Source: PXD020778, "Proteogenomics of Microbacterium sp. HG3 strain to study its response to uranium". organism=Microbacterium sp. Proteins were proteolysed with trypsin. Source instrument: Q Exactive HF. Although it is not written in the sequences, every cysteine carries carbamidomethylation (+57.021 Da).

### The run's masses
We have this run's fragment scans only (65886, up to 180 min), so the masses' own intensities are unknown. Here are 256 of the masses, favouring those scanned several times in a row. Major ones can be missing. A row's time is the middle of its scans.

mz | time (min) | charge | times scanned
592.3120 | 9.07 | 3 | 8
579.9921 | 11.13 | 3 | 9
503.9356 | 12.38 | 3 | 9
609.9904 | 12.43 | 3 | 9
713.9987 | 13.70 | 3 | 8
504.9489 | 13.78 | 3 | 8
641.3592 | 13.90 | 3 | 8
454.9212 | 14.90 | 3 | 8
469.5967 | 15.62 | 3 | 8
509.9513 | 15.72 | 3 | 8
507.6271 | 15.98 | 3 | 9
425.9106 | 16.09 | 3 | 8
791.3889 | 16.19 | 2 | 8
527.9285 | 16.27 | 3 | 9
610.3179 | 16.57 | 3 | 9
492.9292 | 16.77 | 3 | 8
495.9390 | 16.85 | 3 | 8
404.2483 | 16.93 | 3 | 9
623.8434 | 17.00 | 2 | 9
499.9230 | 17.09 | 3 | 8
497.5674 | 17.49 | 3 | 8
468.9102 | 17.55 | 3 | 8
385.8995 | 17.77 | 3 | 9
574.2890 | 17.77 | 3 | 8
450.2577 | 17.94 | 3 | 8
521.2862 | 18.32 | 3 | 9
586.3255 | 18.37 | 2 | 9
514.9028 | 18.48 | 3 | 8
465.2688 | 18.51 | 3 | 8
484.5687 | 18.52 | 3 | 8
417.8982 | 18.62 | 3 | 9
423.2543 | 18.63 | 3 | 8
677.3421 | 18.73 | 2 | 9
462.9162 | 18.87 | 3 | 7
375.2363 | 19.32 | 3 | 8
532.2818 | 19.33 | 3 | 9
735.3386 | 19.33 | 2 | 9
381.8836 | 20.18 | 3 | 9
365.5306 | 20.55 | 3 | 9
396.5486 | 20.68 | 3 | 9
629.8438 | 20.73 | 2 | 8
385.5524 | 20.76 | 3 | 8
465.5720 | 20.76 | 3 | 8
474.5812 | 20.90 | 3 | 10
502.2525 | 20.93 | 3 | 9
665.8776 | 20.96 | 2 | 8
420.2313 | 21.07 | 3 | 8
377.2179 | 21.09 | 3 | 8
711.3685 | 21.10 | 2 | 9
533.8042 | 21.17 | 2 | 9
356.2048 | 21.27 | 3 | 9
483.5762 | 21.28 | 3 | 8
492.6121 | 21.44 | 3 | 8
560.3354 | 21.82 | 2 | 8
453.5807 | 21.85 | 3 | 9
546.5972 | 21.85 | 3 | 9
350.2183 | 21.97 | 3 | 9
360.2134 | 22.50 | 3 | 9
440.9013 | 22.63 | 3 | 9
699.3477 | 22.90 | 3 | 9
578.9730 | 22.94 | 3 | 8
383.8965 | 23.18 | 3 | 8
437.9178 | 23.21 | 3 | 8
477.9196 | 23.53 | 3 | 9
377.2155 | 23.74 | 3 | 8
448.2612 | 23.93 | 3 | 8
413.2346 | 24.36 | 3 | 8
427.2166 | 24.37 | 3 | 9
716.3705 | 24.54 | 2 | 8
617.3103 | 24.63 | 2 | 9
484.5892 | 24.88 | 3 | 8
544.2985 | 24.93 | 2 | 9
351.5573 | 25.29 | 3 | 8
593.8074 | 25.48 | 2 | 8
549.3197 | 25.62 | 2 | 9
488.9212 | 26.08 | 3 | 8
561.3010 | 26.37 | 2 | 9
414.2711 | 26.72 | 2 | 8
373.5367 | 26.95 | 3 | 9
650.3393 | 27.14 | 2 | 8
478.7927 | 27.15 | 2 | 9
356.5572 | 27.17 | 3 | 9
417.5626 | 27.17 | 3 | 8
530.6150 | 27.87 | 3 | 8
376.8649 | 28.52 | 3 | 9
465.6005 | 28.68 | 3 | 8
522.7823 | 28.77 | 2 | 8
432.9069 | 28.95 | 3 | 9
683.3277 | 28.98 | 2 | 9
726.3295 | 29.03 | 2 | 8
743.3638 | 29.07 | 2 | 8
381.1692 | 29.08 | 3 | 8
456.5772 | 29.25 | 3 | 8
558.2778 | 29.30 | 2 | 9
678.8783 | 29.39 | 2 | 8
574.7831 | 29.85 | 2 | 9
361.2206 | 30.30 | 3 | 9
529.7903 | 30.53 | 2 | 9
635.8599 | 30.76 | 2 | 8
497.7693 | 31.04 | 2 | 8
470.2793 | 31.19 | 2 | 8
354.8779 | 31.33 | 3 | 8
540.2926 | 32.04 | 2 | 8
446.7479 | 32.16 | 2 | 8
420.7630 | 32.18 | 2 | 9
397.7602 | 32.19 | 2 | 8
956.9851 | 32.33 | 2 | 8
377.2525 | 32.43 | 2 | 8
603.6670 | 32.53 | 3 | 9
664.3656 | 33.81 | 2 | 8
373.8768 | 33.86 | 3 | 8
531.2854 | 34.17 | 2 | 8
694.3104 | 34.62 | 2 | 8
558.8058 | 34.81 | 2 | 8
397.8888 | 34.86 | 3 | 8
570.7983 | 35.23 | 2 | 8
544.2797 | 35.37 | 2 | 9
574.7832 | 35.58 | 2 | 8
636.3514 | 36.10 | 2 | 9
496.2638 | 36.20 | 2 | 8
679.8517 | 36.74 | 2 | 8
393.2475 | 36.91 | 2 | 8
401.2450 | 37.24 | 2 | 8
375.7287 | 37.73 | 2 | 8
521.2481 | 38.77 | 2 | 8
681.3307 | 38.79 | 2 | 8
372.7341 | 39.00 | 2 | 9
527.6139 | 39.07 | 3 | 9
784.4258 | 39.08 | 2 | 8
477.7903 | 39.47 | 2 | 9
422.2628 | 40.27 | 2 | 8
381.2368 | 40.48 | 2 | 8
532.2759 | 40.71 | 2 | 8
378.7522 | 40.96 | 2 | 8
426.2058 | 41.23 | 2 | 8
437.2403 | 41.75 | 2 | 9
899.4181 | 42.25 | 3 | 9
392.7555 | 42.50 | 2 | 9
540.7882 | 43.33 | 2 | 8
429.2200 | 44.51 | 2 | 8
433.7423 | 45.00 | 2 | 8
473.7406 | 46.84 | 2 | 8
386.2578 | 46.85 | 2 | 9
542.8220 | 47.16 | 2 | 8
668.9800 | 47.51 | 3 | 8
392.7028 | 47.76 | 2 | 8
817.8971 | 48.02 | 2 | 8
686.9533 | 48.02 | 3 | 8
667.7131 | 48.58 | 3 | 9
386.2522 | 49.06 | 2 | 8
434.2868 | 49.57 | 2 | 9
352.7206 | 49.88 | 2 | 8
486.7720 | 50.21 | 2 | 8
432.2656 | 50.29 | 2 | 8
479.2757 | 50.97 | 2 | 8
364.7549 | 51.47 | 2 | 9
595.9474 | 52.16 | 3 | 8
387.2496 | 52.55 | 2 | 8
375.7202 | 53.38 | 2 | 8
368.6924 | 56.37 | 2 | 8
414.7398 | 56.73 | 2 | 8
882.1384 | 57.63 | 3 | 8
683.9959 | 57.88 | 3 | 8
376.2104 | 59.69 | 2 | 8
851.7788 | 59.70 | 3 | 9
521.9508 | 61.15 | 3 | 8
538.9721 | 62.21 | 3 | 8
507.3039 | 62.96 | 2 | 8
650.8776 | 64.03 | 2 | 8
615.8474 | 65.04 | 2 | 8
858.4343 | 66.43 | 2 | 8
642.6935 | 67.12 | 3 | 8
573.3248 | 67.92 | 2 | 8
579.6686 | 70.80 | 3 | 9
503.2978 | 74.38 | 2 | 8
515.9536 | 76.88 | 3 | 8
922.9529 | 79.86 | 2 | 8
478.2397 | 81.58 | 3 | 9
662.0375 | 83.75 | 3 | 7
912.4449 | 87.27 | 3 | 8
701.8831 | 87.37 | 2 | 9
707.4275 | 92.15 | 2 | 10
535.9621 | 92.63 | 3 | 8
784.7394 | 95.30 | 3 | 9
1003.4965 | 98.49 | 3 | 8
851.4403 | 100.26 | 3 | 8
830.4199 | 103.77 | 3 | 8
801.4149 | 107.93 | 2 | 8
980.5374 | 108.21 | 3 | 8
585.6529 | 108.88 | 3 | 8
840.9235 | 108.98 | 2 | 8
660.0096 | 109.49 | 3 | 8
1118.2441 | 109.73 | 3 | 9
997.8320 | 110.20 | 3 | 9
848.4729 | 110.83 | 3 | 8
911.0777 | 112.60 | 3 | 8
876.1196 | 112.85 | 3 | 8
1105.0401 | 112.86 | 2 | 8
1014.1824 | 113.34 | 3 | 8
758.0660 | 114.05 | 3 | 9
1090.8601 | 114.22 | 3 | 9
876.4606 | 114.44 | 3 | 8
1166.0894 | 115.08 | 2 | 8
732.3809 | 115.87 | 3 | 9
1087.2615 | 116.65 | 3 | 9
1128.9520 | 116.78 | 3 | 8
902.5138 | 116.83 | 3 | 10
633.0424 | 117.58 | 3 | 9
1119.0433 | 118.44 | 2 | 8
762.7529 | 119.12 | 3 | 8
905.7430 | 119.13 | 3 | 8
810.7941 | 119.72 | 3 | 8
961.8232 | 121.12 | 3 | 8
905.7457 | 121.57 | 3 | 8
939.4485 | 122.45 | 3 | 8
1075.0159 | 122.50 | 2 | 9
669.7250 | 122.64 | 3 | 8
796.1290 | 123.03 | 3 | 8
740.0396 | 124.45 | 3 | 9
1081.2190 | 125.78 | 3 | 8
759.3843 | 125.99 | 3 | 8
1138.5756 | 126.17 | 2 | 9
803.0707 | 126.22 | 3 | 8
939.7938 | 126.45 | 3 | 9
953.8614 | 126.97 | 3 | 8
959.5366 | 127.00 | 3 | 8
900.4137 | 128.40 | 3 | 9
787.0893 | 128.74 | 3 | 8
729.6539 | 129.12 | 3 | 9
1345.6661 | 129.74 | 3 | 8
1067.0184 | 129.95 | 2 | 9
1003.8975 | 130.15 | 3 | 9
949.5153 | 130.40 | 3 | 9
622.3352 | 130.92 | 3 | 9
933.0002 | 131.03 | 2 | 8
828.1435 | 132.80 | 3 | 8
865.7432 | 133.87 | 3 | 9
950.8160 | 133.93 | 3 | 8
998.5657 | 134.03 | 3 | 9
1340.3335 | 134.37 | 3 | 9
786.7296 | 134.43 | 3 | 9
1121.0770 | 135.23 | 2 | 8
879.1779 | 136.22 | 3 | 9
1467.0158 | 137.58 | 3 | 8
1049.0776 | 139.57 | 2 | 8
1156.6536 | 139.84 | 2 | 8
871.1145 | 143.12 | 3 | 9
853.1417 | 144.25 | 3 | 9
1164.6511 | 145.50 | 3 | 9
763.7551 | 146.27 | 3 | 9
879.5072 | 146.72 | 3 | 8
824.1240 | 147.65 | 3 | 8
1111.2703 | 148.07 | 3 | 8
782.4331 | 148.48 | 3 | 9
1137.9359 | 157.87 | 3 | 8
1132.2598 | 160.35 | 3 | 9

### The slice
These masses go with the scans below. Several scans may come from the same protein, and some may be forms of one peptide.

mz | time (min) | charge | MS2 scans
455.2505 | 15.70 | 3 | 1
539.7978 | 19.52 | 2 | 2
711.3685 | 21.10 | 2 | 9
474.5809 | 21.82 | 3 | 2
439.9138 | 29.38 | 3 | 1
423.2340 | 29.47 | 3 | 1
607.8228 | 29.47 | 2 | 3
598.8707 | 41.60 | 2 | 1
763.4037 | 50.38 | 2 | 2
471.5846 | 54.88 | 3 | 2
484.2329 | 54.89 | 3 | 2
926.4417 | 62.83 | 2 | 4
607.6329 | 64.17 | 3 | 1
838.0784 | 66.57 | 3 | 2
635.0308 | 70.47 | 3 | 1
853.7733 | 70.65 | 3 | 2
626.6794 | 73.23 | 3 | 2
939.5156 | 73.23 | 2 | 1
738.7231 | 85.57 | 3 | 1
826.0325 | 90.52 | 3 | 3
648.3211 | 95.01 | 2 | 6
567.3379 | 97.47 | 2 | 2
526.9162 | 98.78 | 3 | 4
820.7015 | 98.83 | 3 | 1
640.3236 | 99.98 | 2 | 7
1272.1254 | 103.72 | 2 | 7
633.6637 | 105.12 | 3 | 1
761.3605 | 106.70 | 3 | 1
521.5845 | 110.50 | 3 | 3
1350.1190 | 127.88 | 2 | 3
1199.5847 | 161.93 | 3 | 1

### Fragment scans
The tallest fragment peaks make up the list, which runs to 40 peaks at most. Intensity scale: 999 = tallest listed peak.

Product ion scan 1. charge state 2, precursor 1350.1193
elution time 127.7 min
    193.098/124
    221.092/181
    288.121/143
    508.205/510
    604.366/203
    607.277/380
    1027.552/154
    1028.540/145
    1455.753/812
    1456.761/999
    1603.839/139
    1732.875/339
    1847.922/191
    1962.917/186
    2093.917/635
Ions assigned:
193.098 → a2+
221.092 → b2+
288.121 → TDA internal
508.205 → b5+
604.366 → y5+
607.277 → b6+
1027.552 → y8+
1455.753 → y12+
1456.761 → y12+ isotope
Call: GYTDAVMDDEFPLSMFFETLDKK (90%)
Protein: DUF6421 family protein (NMQ05_14960, A0ACD4B4T4, Microbacterium maritypicum)

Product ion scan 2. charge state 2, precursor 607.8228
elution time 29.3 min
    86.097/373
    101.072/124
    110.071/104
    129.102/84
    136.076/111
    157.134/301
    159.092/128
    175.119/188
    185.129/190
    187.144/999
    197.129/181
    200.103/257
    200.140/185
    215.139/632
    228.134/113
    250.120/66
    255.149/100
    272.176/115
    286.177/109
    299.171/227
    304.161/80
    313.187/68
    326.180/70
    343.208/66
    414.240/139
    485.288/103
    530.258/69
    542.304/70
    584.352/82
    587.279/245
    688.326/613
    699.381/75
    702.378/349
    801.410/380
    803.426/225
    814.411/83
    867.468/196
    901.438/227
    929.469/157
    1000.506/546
Ions assigned:
86.097 → imm L/I
175.119 → y1+
187.144 → a2+
197.129 → b2-H2O+
215.139 → b2+
326.180 → y3-NH3+
343.208 → y3+
414.240 → y4+
485.288 → y5+
584.352 → y6+
699.381 → y7+
801.410 → b8+
814.411 → y8+
901.438 → y9+
1000.506 → y10+
Call: ITVSDDVAAPAR (99%)
Further peaks fit a co-eluting peptide: TLAQITGPEER (2+, m/z 607.82): b3+ 286.177, y2+ 304.161, y4+ 530.258, y5+ 587.279, y6+ 688.326, y8+ 929.469

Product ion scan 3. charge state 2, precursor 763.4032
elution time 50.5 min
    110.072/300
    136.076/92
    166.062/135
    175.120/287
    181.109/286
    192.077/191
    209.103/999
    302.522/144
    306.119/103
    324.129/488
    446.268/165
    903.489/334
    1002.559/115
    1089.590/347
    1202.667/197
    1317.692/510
Ions assigned:
110.072 → imm H
175.120 → y1+
181.109 → a2+
209.103 → b2+
306.119 → b3-H2O+
324.129 → b3+
446.268 → y4+
903.489 → y8+
1002.559 → y9+
1089.590 → y10+
1202.667 → y11+
1317.692 → y12+
Call: AHDLSVTQLDSALR (99%)

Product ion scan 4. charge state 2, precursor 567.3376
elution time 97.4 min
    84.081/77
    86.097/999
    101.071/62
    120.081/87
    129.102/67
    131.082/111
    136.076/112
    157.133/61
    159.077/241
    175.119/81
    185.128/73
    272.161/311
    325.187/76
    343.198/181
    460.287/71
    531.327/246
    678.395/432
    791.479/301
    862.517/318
Ions assigned:
86.097 → imm L/I
120.081 → imm F
131.082 → a2+
157.133 → AL-CO internal
159.077 → b2+
175.119 → y1+
185.128 → AL internal
272.161 → b3+
325.187 → b4-H2O+
343.198 → b4+
460.287 → y4+
531.327 → y5+
678.395 → y6+
791.479 → y7+
862.517 → y8+
Call: SALALFAALTR (99%)
Protein: Squalene/phytoene synthase family protein (NMQ05_13450, A0ACD4B3B7, Microbacterium maritypicum)

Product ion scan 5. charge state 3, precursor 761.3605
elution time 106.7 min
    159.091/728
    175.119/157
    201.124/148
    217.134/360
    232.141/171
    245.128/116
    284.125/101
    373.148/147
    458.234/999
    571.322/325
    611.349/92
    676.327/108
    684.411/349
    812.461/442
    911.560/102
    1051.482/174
Ions assigned:
159.091 → imm W
175.119 → y1+
232.141 → y2+
284.125 → PEG internal
373.148 → b3+
458.234 → y4+
571.322 → y5+
684.411 → y6+
812.461 → y7+
Call: DAWQSAYGDETFVQLLPEGR (90%)

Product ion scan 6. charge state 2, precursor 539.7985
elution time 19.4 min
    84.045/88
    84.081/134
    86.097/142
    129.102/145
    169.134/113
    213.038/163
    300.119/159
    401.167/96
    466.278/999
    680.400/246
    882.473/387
Ions assigned:
86.097 → imm L/I
169.134 → a2+
300.119 → PSD internal
401.167 → PSDT internal
466.278 → y4+
680.400 → y6+
882.473 → y8+
Call: VPSDTLPPPR (90%)
Protein: HRDC domain-containing protein (PWF71_07785, A0AAJ5VE20, Microbacterium maritypicum)

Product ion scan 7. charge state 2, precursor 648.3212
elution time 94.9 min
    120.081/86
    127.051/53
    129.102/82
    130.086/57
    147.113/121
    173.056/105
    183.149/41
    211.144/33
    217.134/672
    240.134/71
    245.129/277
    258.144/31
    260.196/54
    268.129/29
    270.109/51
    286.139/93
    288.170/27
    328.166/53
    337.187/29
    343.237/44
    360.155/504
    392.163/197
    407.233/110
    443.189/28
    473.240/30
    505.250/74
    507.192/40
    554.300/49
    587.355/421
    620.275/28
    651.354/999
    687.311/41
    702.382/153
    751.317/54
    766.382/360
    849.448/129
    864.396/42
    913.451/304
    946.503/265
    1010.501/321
Ions assigned:
120.081 → imm F
129.102 → y1-H2O+
130.086 → y1-NH3+
147.113 → y1+
173.056 → b2+
183.149 → LP-CO internal
211.144 → LP internal
217.134 → PF-CO internal
245.129 → PF internal
258.144 → a3+
260.196 → y2+
268.129 → b3-H2O+
286.139 → b3+
343.237 → y3-CH4SO+
360.155 → PFD internal
392.163 → PFM(ox) internal
407.233 → y3+
473.240 → DLPF internal
505.250 → PFM(ox)I internal
507.192 → DPFM(ox) internal
554.300 → y4+
587.355 → y5-CH4SO+
651.354 → y5+
702.382 → y6-CH4SO+
751.317 → PFDPFM(ox) internal
766.382 → y6+
849.448 → y7-CH4SO+
913.451 → y7+
946.503 → y8-CH4SO+
1010.501 → y8+
Call: GDLPFDPFM(ox)IK (99%)
Protein: DUF6421 family protein (NMQ05_14960, A0ACD4B4T4, Microbacterium maritypicum)

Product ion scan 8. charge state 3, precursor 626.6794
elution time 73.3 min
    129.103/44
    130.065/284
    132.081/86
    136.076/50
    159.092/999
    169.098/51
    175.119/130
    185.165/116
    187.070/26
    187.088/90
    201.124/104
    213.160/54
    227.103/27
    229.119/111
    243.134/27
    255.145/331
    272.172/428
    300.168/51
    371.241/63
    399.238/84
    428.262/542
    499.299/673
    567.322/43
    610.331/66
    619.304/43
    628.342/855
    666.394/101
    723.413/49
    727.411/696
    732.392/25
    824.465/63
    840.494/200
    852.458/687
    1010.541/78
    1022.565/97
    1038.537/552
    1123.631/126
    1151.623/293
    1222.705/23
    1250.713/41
Ions assigned:
159.092 → imm W
169.098 → PA internal
175.119 → y1+
185.165 → LV-CO internal
187.070 → GE internal
201.124 → VE-CO internal
213.160 → LV internal
229.119 → VE internal
243.134 → b2+
255.145 → y2-NH3+
272.172 → y2+
371.241 → y3+
399.238 → b3+
428.262 → y4+
499.299 → y5+
567.322 → b5+
610.331 → y6-H2O+
628.342 → y6+
666.394 → b6+
723.413 → b7+
727.411 → y7+
824.465 → a8+
840.494 → y8+
852.458 → b8+
1010.541 → a9+
1038.537 → b9+
1123.631 → a10+
1151.623 → b10+
Call: IERPAVGEWLVEAGVPR (99%)
Protein: 3-phosphoshikimate 1-carboxyvinyltransferase (aroA, A0AAD3X473, Microbacterium maritypicum)

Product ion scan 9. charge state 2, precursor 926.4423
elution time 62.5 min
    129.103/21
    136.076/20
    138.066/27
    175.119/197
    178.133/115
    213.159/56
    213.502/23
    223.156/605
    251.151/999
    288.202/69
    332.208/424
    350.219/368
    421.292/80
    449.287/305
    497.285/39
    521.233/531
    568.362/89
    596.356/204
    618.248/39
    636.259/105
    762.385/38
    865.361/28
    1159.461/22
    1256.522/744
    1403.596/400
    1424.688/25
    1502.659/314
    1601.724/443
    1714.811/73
Ions assigned:
136.076 → imm Y
175.119 → y1+
213.159 → LV internal
223.156 → a2+
251.151 → b2+
332.208 → b3-H2O+
350.219 → b3+
421.292 → a4+
449.287 → b4+
521.233 → y5+
568.362 → a5+
596.356 → b5+
618.248 → y6-H2O+
636.259 → y6+
865.361 → y8+
1159.461 → y10+
1256.522 → y11+
1403.596 → y12+
1502.659 → y13+
1601.724 → y14+
1714.811 → y15+
Call: HLVVFPMYTQN(deam)GSSDR (99%)
Protein: DUF6421 family protein (NMQ05_14960, A0ACD4B4T4, Microbacterium maritypicum)

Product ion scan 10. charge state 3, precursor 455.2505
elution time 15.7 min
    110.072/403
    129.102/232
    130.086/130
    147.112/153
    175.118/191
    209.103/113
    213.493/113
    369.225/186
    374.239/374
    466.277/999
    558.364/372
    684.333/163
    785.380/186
Ions assigned:
175.118 → y1+
369.225 → y3+
466.277 → y4+
684.333 → b6+
785.380 → b7+
Call: ERVPSDTLPPPR (90%)
Protein: HRDC domain-containing protein (PWF71_07785, A0AAJ5VE20, Microbacterium maritypicum)

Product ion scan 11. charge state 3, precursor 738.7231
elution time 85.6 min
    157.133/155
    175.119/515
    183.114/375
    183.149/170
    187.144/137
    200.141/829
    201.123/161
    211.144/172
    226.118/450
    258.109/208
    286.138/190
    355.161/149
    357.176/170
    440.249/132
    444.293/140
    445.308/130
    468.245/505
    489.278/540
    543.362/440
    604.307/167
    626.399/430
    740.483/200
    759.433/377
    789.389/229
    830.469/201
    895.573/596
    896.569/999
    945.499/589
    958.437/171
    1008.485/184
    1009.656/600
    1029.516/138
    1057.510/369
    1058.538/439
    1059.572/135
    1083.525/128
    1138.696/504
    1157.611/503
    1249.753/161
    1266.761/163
Ions assigned: none made
Call: not identified

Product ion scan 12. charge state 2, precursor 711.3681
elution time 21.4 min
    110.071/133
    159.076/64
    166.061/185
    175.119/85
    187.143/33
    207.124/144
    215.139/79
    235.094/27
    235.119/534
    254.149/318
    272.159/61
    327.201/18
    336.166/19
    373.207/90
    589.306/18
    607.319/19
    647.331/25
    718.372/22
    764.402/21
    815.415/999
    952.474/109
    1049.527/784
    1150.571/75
Ions assigned:
110.071 → imm H
159.076 → b2+
175.119 → y1+
187.143 → TL-CO internal
207.124 → PH-CO internal
215.139 → TL internal
235.119 → PH internal
254.149 → b3-H2O+
272.159 → b3+
336.166 → TPH internal
373.207 → b4+
589.306 → b6-H2O+
607.319 → b6+
647.331 → y5+
815.415 → y7+
952.474 → y8+
1049.527 → y9+
1150.571 → y10+
Call: GTLTPHPASQWAR (99%)
Protein: DUF6421 family protein (NMQ05_14960, A0ACD4B4T4, Microbacterium maritypicum)

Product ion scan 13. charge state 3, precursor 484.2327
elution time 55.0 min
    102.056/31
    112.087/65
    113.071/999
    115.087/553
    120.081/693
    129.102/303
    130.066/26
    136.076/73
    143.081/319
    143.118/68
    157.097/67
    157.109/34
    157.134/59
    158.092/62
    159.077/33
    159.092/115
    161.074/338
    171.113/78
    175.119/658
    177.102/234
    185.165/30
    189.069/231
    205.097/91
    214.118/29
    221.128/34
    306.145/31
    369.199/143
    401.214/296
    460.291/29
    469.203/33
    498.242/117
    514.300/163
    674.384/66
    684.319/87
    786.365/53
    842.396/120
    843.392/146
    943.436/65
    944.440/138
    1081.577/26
Ions assigned:
102.056 → imm E
112.087 → imm R-NH3
115.087 → a2+
143.081 → b2+
157.109 → y1-H2O+
158.092 → y1-NH3+
175.119 → y1+
214.118 → b3+
401.214 → y3+
514.300 → y4+
Call: AAAEITNLDLPER plus a calcium ion in place of two protons (+37.947 Da), site not determined (40%)
Protein: DUF6421 family protein (NMQ05_14960, A0ACD4B4T4, Microbacterium maritypicum), if the peptide is right

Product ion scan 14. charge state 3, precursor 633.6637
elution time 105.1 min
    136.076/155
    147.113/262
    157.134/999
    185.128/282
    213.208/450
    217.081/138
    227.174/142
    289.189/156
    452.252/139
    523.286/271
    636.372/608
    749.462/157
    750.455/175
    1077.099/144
Ions assigned:
136.076 → imm Y
147.113 → y1+
157.134 → a2+
185.128 → b2+
217.081 → SE internal
227.174 → LL internal
289.189 → y3+
452.252 → y4+
523.286 → y5+
636.372 → y6+
749.462 → y7+
Call: ALDSEGFTDTLLLAYAAK (90%)

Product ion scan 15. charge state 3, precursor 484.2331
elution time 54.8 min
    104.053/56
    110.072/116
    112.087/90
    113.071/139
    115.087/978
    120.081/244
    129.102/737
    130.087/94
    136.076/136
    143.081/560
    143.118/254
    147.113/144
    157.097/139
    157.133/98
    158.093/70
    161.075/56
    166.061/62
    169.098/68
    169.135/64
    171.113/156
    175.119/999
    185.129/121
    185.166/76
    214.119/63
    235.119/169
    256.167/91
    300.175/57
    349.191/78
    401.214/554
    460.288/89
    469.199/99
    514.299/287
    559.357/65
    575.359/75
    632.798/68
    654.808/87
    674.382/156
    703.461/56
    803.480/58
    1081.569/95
Ions assigned:
112.087 → imm R-NH3
115.087 → a2+
143.081 → b2+
158.093 → y1-NH3+
175.119 → y1+
214.119 → b3+
401.214 → y3+
514.299 → y4+
654.808 → y11++
Call: AAAEITNLDLPER plus a calcium ion in place of two protons (+37.947 Da), site not determined (40%)
Protein: DUF6421 family protein (NMQ05_14960, A0ACD4B4T4, Microbacterium maritypicum), if the peptide is right

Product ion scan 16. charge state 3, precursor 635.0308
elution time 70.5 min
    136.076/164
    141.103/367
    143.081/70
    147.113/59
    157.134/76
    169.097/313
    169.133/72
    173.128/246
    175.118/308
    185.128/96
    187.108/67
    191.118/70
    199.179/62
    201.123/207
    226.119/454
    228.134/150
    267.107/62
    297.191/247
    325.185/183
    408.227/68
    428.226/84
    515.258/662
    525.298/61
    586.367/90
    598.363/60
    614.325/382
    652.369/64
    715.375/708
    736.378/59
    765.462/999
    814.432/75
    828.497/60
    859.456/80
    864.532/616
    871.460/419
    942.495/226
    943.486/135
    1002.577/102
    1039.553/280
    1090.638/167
Ions assigned:
141.103 → PA-CO internal
169.097 → PA internal
173.128 → VT-CO internal
175.118 → y1+
187.108 → VS internal
201.123 → VT internal
226.119 → PAG internal
228.134 → AGV internal
325.185 → VPAG internal
428.226 → y4+
515.258 → y5+
614.325 → y6+
715.375 → y7+
765.462 → b7+
814.432 → y8+
864.532 → b8+
871.460 → y9+
942.495 → y10+
1039.553 → y11+
Call: IGRLPIDVPAGVTVSVN(-nh3)GR (70%)

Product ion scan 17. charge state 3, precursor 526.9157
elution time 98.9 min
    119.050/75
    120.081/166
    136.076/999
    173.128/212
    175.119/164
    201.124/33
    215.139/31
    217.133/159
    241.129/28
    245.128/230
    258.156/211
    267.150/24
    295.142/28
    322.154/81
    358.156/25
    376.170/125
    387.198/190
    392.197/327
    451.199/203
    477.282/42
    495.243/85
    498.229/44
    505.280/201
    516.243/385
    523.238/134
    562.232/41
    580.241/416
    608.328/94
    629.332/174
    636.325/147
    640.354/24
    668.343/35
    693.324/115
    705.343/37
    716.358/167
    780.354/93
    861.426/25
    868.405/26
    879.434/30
Ions assigned:
120.081 → imm F
136.076 → imm Y
173.128 → SL-CO internal
175.119 → y1+
201.124 → SL internal
217.133 → PF-CO internal
245.128 → PF internal
258.156 → y2-CH4SO+
267.150 → FF-CO internal
295.142 → FF internal
322.154 → y2+
358.156 → b3-H2O+
376.170 → b3+
387.198 → y3-CH4SO+
392.197 → PFF internal
451.199 → y3+
495.243 → a4+
505.280 → PFFL internal
516.243 → y4-CH4SO+
523.238 → b4+
562.232 → y4-H2O+
580.241 → y4+
608.328 → a5+
636.325 → b5+
668.343 → PFFLY internal
693.324 → y5+
716.358 → y6-CH4SO+
780.354 → y6+
868.405 → b7-H2O+
Call: MPFFLYSLEEM(ox)R (99%)
Protein: DUF6421 family protein (NMQ05_14960, A0ACD4B4T4, Microbacterium maritypicum)

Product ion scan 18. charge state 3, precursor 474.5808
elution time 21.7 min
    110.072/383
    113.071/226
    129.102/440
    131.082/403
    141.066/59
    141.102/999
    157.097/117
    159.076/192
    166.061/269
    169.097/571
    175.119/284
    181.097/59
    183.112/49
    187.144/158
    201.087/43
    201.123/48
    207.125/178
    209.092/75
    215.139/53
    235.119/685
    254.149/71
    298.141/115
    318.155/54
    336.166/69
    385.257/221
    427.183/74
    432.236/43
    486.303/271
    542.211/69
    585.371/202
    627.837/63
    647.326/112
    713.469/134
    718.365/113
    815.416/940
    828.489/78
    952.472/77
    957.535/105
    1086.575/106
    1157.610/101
The same neutral mass as scan 12, in a different charge state and at about the same time. Shared peaks include that scan's b2+, y1+, y5+, y7+ and y8+.
Ions assigned:
110.072 → imm H
131.082 → a2+
141.066 → b2-H2O+
159.076 → b2+
175.119 → y1+
254.149 → b3-H2O+
318.155 → TPH-H2O internal
336.166 → TPH internal
432.236 → y3+
647.326 → y5+
718.365 → y6+
815.416 → y7+
952.472 → y8+
Call: GTLTPHPASQWAR (99%)
Protein: DUF6421 family protein (NMQ05_14960, A0ACD4B4T4, Microbacterium maritypicum)

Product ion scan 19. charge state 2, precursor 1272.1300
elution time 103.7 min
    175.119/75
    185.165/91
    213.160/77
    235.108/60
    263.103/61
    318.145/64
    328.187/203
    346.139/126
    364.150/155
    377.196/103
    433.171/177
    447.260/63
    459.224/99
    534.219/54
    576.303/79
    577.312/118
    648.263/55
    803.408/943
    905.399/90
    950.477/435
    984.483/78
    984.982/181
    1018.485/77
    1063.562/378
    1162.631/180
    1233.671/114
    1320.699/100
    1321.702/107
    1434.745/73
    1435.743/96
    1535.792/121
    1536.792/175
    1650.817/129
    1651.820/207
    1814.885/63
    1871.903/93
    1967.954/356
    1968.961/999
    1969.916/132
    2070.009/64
Ions assigned:
175.119 → y1+
185.165 → a2+
213.160 → b2+
235.108 → DF-CO internal
263.103 → DF internal
318.145 → PGY internal
328.187 → b3+
346.139 → DFT-H2O internal
364.150 → DFT internal
377.196 → y3+
433.171 → PGYD internal
534.219 → PGYDT internal
576.303 → b5+
577.312 → y5+
648.263 → PGYDTN internal
803.408 → y7+
950.477 → y8+
984.483 → y18++
984.982 → y18++ isotope
1063.562 → y9+
1162.631 → y10+
1233.671 → y11+
1320.699 → y12+
1321.702 → y12+ isotope
1434.745 → y13+
1435.743 → y13+ isotope
1535.792 → y14+
1536.792 → y14+ isotope
1650.817 → y15+
1651.820 → y15+ isotope
1967.954 → y18+
Call: LVDFTPGYDTNSAVLFPETVAMR (99%)
Protein: DUF6421 family protein (NMQ05_14960, A0ACD4B4T4, Microbacterium maritypicum)

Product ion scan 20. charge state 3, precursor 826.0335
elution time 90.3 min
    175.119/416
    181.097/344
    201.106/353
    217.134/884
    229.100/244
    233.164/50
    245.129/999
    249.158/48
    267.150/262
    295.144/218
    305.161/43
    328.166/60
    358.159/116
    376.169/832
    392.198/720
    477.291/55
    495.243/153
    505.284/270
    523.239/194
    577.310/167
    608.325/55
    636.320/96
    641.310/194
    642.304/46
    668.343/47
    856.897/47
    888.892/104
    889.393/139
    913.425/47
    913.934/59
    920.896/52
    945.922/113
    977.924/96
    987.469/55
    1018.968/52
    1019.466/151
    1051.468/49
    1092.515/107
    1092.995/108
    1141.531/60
Against scan 17, this peptide measures about 897.35 Da heavier. Shared peaks include that scan's b3+, b4+, b5+ and y1+.
Ions assigned:
175.119 → y1+
201.106 → a2+
229.100 → b2+
305.161 → y2-NH3+
358.159 → b3-H2O+
376.169 → b3+
392.198 → PFF internal
495.243 → a4+
505.284 → PFFL internal
523.239 → b4+
577.310 → y5-CH4SO+
608.325 → a5+
636.320 → b5+
641.310 → y5+
668.343 → PFFLY internal
888.892 → y14-CH4SO++
889.393 → y14-CH4SO++ isotope
920.896 → y14++
Call: MPFFLYSLEEM(ox)RCDM(ox)TAFR (90%)
Protein: DUF6421 family protein (NMQ05_14960, A0ACD4B4T4, Microbacterium maritypicum)

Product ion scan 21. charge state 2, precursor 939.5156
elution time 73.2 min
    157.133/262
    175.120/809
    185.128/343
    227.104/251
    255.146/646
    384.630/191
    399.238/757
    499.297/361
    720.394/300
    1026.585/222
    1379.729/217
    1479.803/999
Same neutral mass as scan 8, at another charge and at about the same time. Recurring here: scan 8's b3+, y1+ and y5+.
Ions assigned:
175.120 → y1+
255.146 → y2-NH3+
399.238 → b3+
499.297 → y5+
1026.585 → y9+
1379.729 → b12+
1479.803 → y14+
Call: IERPAVGEWLVEAGVPR (90%)
Protein: 3-phosphoshikimate 1-carboxyvinyltransferase (aroA, A0AAD3X473, Microbacterium maritypicum)

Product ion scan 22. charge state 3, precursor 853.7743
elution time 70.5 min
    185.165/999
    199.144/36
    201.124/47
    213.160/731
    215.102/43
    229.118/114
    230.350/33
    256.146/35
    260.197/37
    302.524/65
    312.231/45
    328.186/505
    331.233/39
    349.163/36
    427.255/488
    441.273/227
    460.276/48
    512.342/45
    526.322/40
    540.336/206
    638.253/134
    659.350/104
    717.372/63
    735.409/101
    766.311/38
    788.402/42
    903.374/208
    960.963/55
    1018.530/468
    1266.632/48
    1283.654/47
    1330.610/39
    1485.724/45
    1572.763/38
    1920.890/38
Ions assigned:
185.165 → a2+
201.124 → DL-CO internal
213.160 → b2+
215.102 → VD internal
229.118 → DL internal
260.197 → y2+
312.231 → b3+
328.186 → IVD internal
331.233 → y3+
349.163 → PNH internal
427.255 → b4+
441.273 → IVDL internal
460.276 → y4+
512.342 → a5+
540.336 → b5+
638.253 → PNHSSD internal
735.409 → y6+
960.963 → y16++
1018.530 → y8+
1266.632 → y10-NH3+
1283.654 → y10+
1485.724 → y12+
1572.763 → y13+
1920.890 → y16+
Call: VIVDLVPNHSSDQHPWFQEALK (99%)

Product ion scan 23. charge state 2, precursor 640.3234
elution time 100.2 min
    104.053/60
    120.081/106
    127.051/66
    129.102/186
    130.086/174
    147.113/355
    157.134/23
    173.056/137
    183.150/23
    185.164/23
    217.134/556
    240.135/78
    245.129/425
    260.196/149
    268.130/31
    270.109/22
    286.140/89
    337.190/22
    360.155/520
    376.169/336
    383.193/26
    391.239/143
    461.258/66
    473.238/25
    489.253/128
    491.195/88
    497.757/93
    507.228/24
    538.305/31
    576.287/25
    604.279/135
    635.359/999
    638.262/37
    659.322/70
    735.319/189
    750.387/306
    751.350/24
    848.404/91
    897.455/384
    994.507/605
Against scan 7, the neutral mass is about 16.00 Da lighter. The peaks in common include scan 7's b2+, b3+, y1+ and y2+. Shifted by that mass: scan 7's y3+ to 391.239, y4+ to 538.305, y5+ to 635.359, y6+ to 750.387, y7+ to 897.455.
Ions assigned:
104.053 → imm M
120.081 → imm F
129.102 → y1-H2O+
130.086 → y1-NH3+
147.113 → y1+
173.056 → b2+
217.134 → PF-CO internal
245.129 → PF internal
260.196 → y2+
268.130 → b3-H2O+
286.140 → b3+
360.155 → PFD internal
376.169 → PFM internal
383.193 → b4+
391.239 → y3+
473.238 → DLPF internal
489.253 → PFMI internal
491.195 → DPFM internal
497.757 → y8++
507.228 → FDPF internal
538.305 → y4+
604.279 → PFDPF internal
635.359 → y5+
735.319 → PFDPFM internal
750.387 → y6+
897.455 → y7+
994.507 → y8+
Call: GDLPFDPFMIK (99%)
Protein: DUF6421 family protein (NMQ05_14960, A0ACD4B4T4, Microbacterium maritypicum)

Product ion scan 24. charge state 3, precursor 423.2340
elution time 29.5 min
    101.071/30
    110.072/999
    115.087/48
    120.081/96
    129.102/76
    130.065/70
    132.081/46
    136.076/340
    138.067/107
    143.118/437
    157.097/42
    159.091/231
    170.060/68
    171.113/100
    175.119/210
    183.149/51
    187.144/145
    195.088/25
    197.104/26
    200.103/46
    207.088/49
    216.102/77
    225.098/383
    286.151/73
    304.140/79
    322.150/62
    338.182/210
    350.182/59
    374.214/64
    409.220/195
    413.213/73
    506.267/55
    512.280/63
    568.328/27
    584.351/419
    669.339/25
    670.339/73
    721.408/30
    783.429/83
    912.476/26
Ions assigned: none made
Call: unidentified

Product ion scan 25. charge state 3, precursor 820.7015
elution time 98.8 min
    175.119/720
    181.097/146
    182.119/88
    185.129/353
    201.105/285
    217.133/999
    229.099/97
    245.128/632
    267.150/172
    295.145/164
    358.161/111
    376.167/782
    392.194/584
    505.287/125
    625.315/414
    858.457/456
Relative to scan 20, this peptide measures about 16.00 Da lighter. The peaks in common include scan 20's b2+, b3+ and y1+. Moved by the same mass: scan 20's y5+ to 625.315.
Ions assigned:
175.119 → y1+
201.105 → a2+
229.099 → b2+
358.161 → b3-H2O+
376.167 → b3+
392.194 → PFF internal
625.315 → y5+
Call: MPFFLYSLEEM(ox)RCDMTAFR (50%)
Protein: DUF6421 family protein (NMQ05_14960, A0ACD4B4T4, Microbacterium maritypicum), if the peptide is right

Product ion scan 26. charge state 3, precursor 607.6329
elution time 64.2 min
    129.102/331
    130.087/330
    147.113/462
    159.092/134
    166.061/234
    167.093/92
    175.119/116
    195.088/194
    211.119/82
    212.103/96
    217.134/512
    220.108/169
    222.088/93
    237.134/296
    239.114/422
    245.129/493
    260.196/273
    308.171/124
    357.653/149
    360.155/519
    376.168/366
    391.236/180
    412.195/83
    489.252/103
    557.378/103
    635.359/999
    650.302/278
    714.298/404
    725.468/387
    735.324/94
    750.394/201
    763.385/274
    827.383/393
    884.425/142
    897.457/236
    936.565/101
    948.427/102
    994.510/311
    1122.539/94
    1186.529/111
Against scan 23, this peptide measures about 541.24 Da heavier. Shared peaks include that scan's y1+, y2+, y3+, y5+, y6+, y7+ and y8+. Shifted by that mass: that scan's b2+ to 714.298 (b6+ here), b3+ to 827.383 (b7+ here).
Ions assigned:
129.102 → y1-H2O+
130.087 → y1-NH3+
147.113 → y1+
211.119 → a2+
217.134 → PF-CO internal
239.114 → b2+
245.129 → PF internal
260.196 → y2+
357.653 → b6++
360.155 → PFD internal
376.168 → PFM internal
391.236 → y3+
489.252 → PFMI internal
635.359 → y5+
650.302 → b6-CH4SO+
714.298 → b6+
750.394 → y6+
763.385 → b7-CH4SO+
827.383 → b7+
897.457 → y7+
994.510 → y8+
1122.539 → b10-CH4SO+
1186.529 → b10+
Call: THM(ox)RGDLPFDPFMIK (99%)
Protein: DUF6421 family protein (NMQ05_14960, A0ACD4B4T4, Microbacterium maritypicum)

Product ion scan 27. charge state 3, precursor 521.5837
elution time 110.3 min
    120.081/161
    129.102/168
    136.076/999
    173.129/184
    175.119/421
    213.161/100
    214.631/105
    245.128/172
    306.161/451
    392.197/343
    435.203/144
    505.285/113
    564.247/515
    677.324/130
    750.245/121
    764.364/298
Compared with scan 17, the neutral mass is about 16.00 Da lighter. The peaks in common include that scan's y1+. Moved by the same mass: scan 17's y2+ to 306.161, y3+ to 435.203, y4+ to 564.247, y5+ to 677.324, y6+ to 764.364.
Ions assigned:
120.081 → imm F
136.076 → imm Y
175.119 → y1+
245.128 → PF internal
306.161 → y2+
392.197 → PFF internal
435.203 → y3+
505.285 → PFFL internal
564.247 → y4+
677.324 → y5+
764.364 → y6+
Call: MPFFLYSLEEMR (99%)
Protein: DUF6421 family protein (NMQ05_14960, A0ACD4B4T4, Microbacterium maritypicum)

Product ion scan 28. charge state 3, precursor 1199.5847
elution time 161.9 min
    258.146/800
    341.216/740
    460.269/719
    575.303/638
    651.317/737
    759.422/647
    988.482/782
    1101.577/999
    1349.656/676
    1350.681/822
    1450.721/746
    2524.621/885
Ions assigned:
258.146 → y2-H2O+
341.216 → b3+
460.269 → y4+
575.303 → y5+
651.317 → b5+
759.422 → y7+
988.482 → y9+
1101.577 → y10+
1450.721 → y13+
Call: QLVYM(ox)PTDTYLNEGIQTYTTFLNDLADALEK (65%); QIVYM(ox)PTDTYLNEGIQTYTTFLNDLADALEK (20%)
Mass alone cannot separate the I and L versions.

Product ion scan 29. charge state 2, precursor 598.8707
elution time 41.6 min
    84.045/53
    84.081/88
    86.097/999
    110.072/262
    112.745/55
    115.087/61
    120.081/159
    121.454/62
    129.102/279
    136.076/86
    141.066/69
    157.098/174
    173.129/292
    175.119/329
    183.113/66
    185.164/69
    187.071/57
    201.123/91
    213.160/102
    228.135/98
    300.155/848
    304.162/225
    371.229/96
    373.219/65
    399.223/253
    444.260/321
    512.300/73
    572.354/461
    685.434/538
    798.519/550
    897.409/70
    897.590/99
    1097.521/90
Ions assigned:
84.081 → imm K-NH3
86.097 → imm L/I
175.119 → y1+
185.164 → LV-CO internal
187.071 → b2+
213.160 → LV internal
300.155 → b3+
371.229 → a4+
373.219 → y3+
399.223 → b4+
444.260 → y4+
512.300 → b5+
572.354 → y5+
685.434 → y6+
798.519 → y7+
897.590 → y8+
Call: ADLVLLKAPTR (99%)

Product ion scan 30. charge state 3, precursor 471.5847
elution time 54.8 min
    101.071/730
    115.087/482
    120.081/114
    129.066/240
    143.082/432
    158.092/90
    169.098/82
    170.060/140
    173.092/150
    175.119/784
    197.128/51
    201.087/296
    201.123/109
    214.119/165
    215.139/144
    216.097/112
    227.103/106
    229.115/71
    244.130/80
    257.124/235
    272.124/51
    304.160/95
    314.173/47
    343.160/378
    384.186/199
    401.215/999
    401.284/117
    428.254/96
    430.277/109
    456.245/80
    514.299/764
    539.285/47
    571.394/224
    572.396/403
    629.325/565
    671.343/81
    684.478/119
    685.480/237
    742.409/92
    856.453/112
Ions assigned:
115.087 → a2+
143.082 → b2+
158.092 → y1-NH3+
173.092 → AE-CO internal
175.119 → y1+
197.128 → IT-H2O internal
201.087 → AE internal
214.119 → b3+
215.139 → IT internal
216.097 → TN internal
227.103 → PE internal
272.124 → AAE internal
304.160 → y2+
314.173 → AEI internal
343.160 → b4+
384.186 → y3-NH3+
401.215 → y3+
428.254 → a5+
456.245 → b5+
514.299 → y4+
539.285 → b6-H2O+
629.325 → y5+
742.409 → y6+
856.453 → y7+
Call: AAAEITNLDLPER (99%)
Protein: DUF6421 family protein (NMQ05_14960, A0ACD4B4T4, Microbacterium maritypicum)

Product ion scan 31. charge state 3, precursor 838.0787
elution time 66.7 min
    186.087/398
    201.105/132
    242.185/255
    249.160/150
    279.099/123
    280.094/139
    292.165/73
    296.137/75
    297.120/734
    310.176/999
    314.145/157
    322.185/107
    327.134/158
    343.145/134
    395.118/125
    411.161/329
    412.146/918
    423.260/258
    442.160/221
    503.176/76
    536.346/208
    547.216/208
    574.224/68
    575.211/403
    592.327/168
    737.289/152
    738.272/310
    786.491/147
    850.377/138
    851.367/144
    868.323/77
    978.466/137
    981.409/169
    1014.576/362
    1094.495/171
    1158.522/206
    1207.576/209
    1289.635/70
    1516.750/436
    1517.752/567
Ions assigned:
186.087 → b2+
242.185 → LK internal
279.099 → DY internal
292.165 → y2-H2O+
296.137 → b3-H2O+
297.120 → b3-NH3+
310.176 → y2+
314.145 → b3+
327.134 → YY internal
343.145 → PMN internal
411.161 → b4-H2O+
412.146 → b4-NH3+
423.260 → y3+
442.160 → DYY internal
503.176 → PMNC internal
536.346 → y4+
574.224 → b5-H2O+
575.211 → b5-NH3+
592.327 → PMHIL internal
737.289 → b6-H2O+
738.272 → b6-NH3+
786.491 → y6+
850.377 → b7-H2O+
851.367 → b7-NH3+
978.466 → b8-H2O+
1014.576 → y8+
1516.750 → y12+
1517.752 → y12+ isotope
Call: QGQDYYLKPMNCPMHILIYK (90%)

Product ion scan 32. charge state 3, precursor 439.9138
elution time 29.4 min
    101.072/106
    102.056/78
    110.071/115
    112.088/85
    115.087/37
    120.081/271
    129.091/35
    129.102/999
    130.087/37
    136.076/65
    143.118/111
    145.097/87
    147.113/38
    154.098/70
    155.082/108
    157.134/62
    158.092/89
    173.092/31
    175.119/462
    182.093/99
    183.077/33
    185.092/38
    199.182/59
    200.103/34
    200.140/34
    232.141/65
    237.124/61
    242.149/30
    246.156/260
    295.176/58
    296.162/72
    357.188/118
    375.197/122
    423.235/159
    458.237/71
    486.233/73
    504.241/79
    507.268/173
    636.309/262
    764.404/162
Ions assigned:
101.072 → a1+
102.056 → imm E
112.088 → imm R-NH3
120.081 → imm F
158.092 → y1-NH3+
175.119 → y1+
182.093 → b2-H2O+
183.077 → b2-NH3+
200.103 → b2+
232.141 → y2+
242.149 → LAG internal
295.176 → b3-H2O+
296.162 → b3-NH3+
423.235 → b5-H2O+
507.268 → y4+
636.309 → y5+
764.404 → y6+
Call: QALAGIKEFQGR (99%)
Protein: HRDC domain-containing protein (PWF71_07785, A0AAJ5VE20, Microbacterium maritypicum)

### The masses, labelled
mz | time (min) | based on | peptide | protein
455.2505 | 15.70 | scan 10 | ERVPSDTLPPPR | HRDC domain-containing protein (A0AAJ5VE20)
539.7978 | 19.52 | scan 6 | VPSDTLPPPR | HRDC domain-containing protein (A0AAJ5VE20)
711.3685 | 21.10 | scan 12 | GTLTPHPASQWAR | DUF6421 family protein (A0ACD4B4T4)
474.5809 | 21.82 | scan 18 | GTLTPHPASQWAR | DUF6421 family protein (A0ACD4B4T4)
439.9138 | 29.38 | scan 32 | QALAGIKEFQGR | HRDC domain-containing protein (A0AAJ5VE20)
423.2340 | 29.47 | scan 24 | unknown | -
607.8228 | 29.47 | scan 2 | ITVSDDVAAPAR | -
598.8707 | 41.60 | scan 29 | ADLVLLKAPTR | -
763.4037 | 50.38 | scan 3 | AHDLSVTQLDSALR | -
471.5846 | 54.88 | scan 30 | AAAEITNLDLPER | DUF6421 family protein (A0ACD4B4T4)
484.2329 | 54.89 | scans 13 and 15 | AAAEITNLDLPER and a calcium ion in place of two protons (+37.947 Da), position not fixed by the fragments (only a guess) | DUF6421 family protein (A0ACD4B4T4), if the peptide is right
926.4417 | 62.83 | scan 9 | HLVVFPMYTQN(deam)GSSDR | DUF6421 family protein (A0ACD4B4T4)
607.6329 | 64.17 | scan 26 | THM(ox)RGDLPFDPFMIK | DUF6421 family protein (A0ACD4B4T4)
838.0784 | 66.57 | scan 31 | QGQDYYLKPMNCPMHILIYK | -
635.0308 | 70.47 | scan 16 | IGRLPIDVPAGVTVSVN(-nh3)GR (uncertain) | -
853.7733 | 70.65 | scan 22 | VIVDLVPNHSSDQHPWFQEALK | -
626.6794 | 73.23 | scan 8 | IERPAVGEWLVEAGVPR | aroA
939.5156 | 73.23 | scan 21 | IERPAVGEWLVEAGVPR | aroA
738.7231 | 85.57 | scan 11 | unknown | -
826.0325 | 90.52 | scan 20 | MPFFLYSLEEM(ox)RCDM(ox)TAFR | DUF6421 family protein (A0ACD4B4T4)
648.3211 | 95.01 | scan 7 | GDLPFDPFM(ox)IK | DUF6421 family protein (A0ACD4B4T4)
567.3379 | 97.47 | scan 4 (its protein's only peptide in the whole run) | SALALFAALTR | Squalene/phytoene synthase family protein (A0ACD4B3B7) (rests on one peptide)
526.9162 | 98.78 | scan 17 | MPFFLYSLEEM(ox)R | DUF6421 family protein (A0ACD4B4T4)
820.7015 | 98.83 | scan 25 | MPFFLYSLEEM(ox)RCDMTAFR (uncertain) | DUF6421 family protein (A0ACD4B4T4), if the peptide is right
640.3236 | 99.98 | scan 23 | GDLPFDPFMIK | DUF6421 family protein (A0ACD4B4T4)
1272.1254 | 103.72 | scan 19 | LVDFTPGYDTNSAVLFPETVAMR | DUF6421 family protein (A0ACD4B4T4)
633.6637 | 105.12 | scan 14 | ALDSEGFTDTLLLAYAAK | -
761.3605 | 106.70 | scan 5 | DAWQSAYGDETFVQLLPEGR | -
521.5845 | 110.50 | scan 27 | MPFFLYSLEEMR | DUF6421 family protein (A0ACD4B4T4)
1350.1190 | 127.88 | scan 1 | GYTDAVMDDEFPLSMFFETLDKK | DUF6421 family protein (A0ACD4B4T4)
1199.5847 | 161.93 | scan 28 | QLVYM(ox)PTDTYLNEGIQTYTTFLNDLADALEK (I or L uncertain) | -

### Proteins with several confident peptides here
- Scans 1, 7, 9, 12, 17, 18, 19, 20, 23, 26, 27 and 30: 9 peptides of DUF6421 family protein (NMQ05_14960, A0ACD4B4T4, Microbacterium maritypicum). These scans cover residues 126-141, 174-196, 221-233, 258-272, 275-293, 416-428 and 441-463 of its 479 residues. Scans 13, 15 and 25 may belong here too.
- Scans 6, 10 and 32: 3 peptides of HRDC domain-containing protein (PWF71_07785, A0AAJ5VE20, Microbacterium maritypicum). These scans cover residues 255-266 and 291-302 of its 397 residues.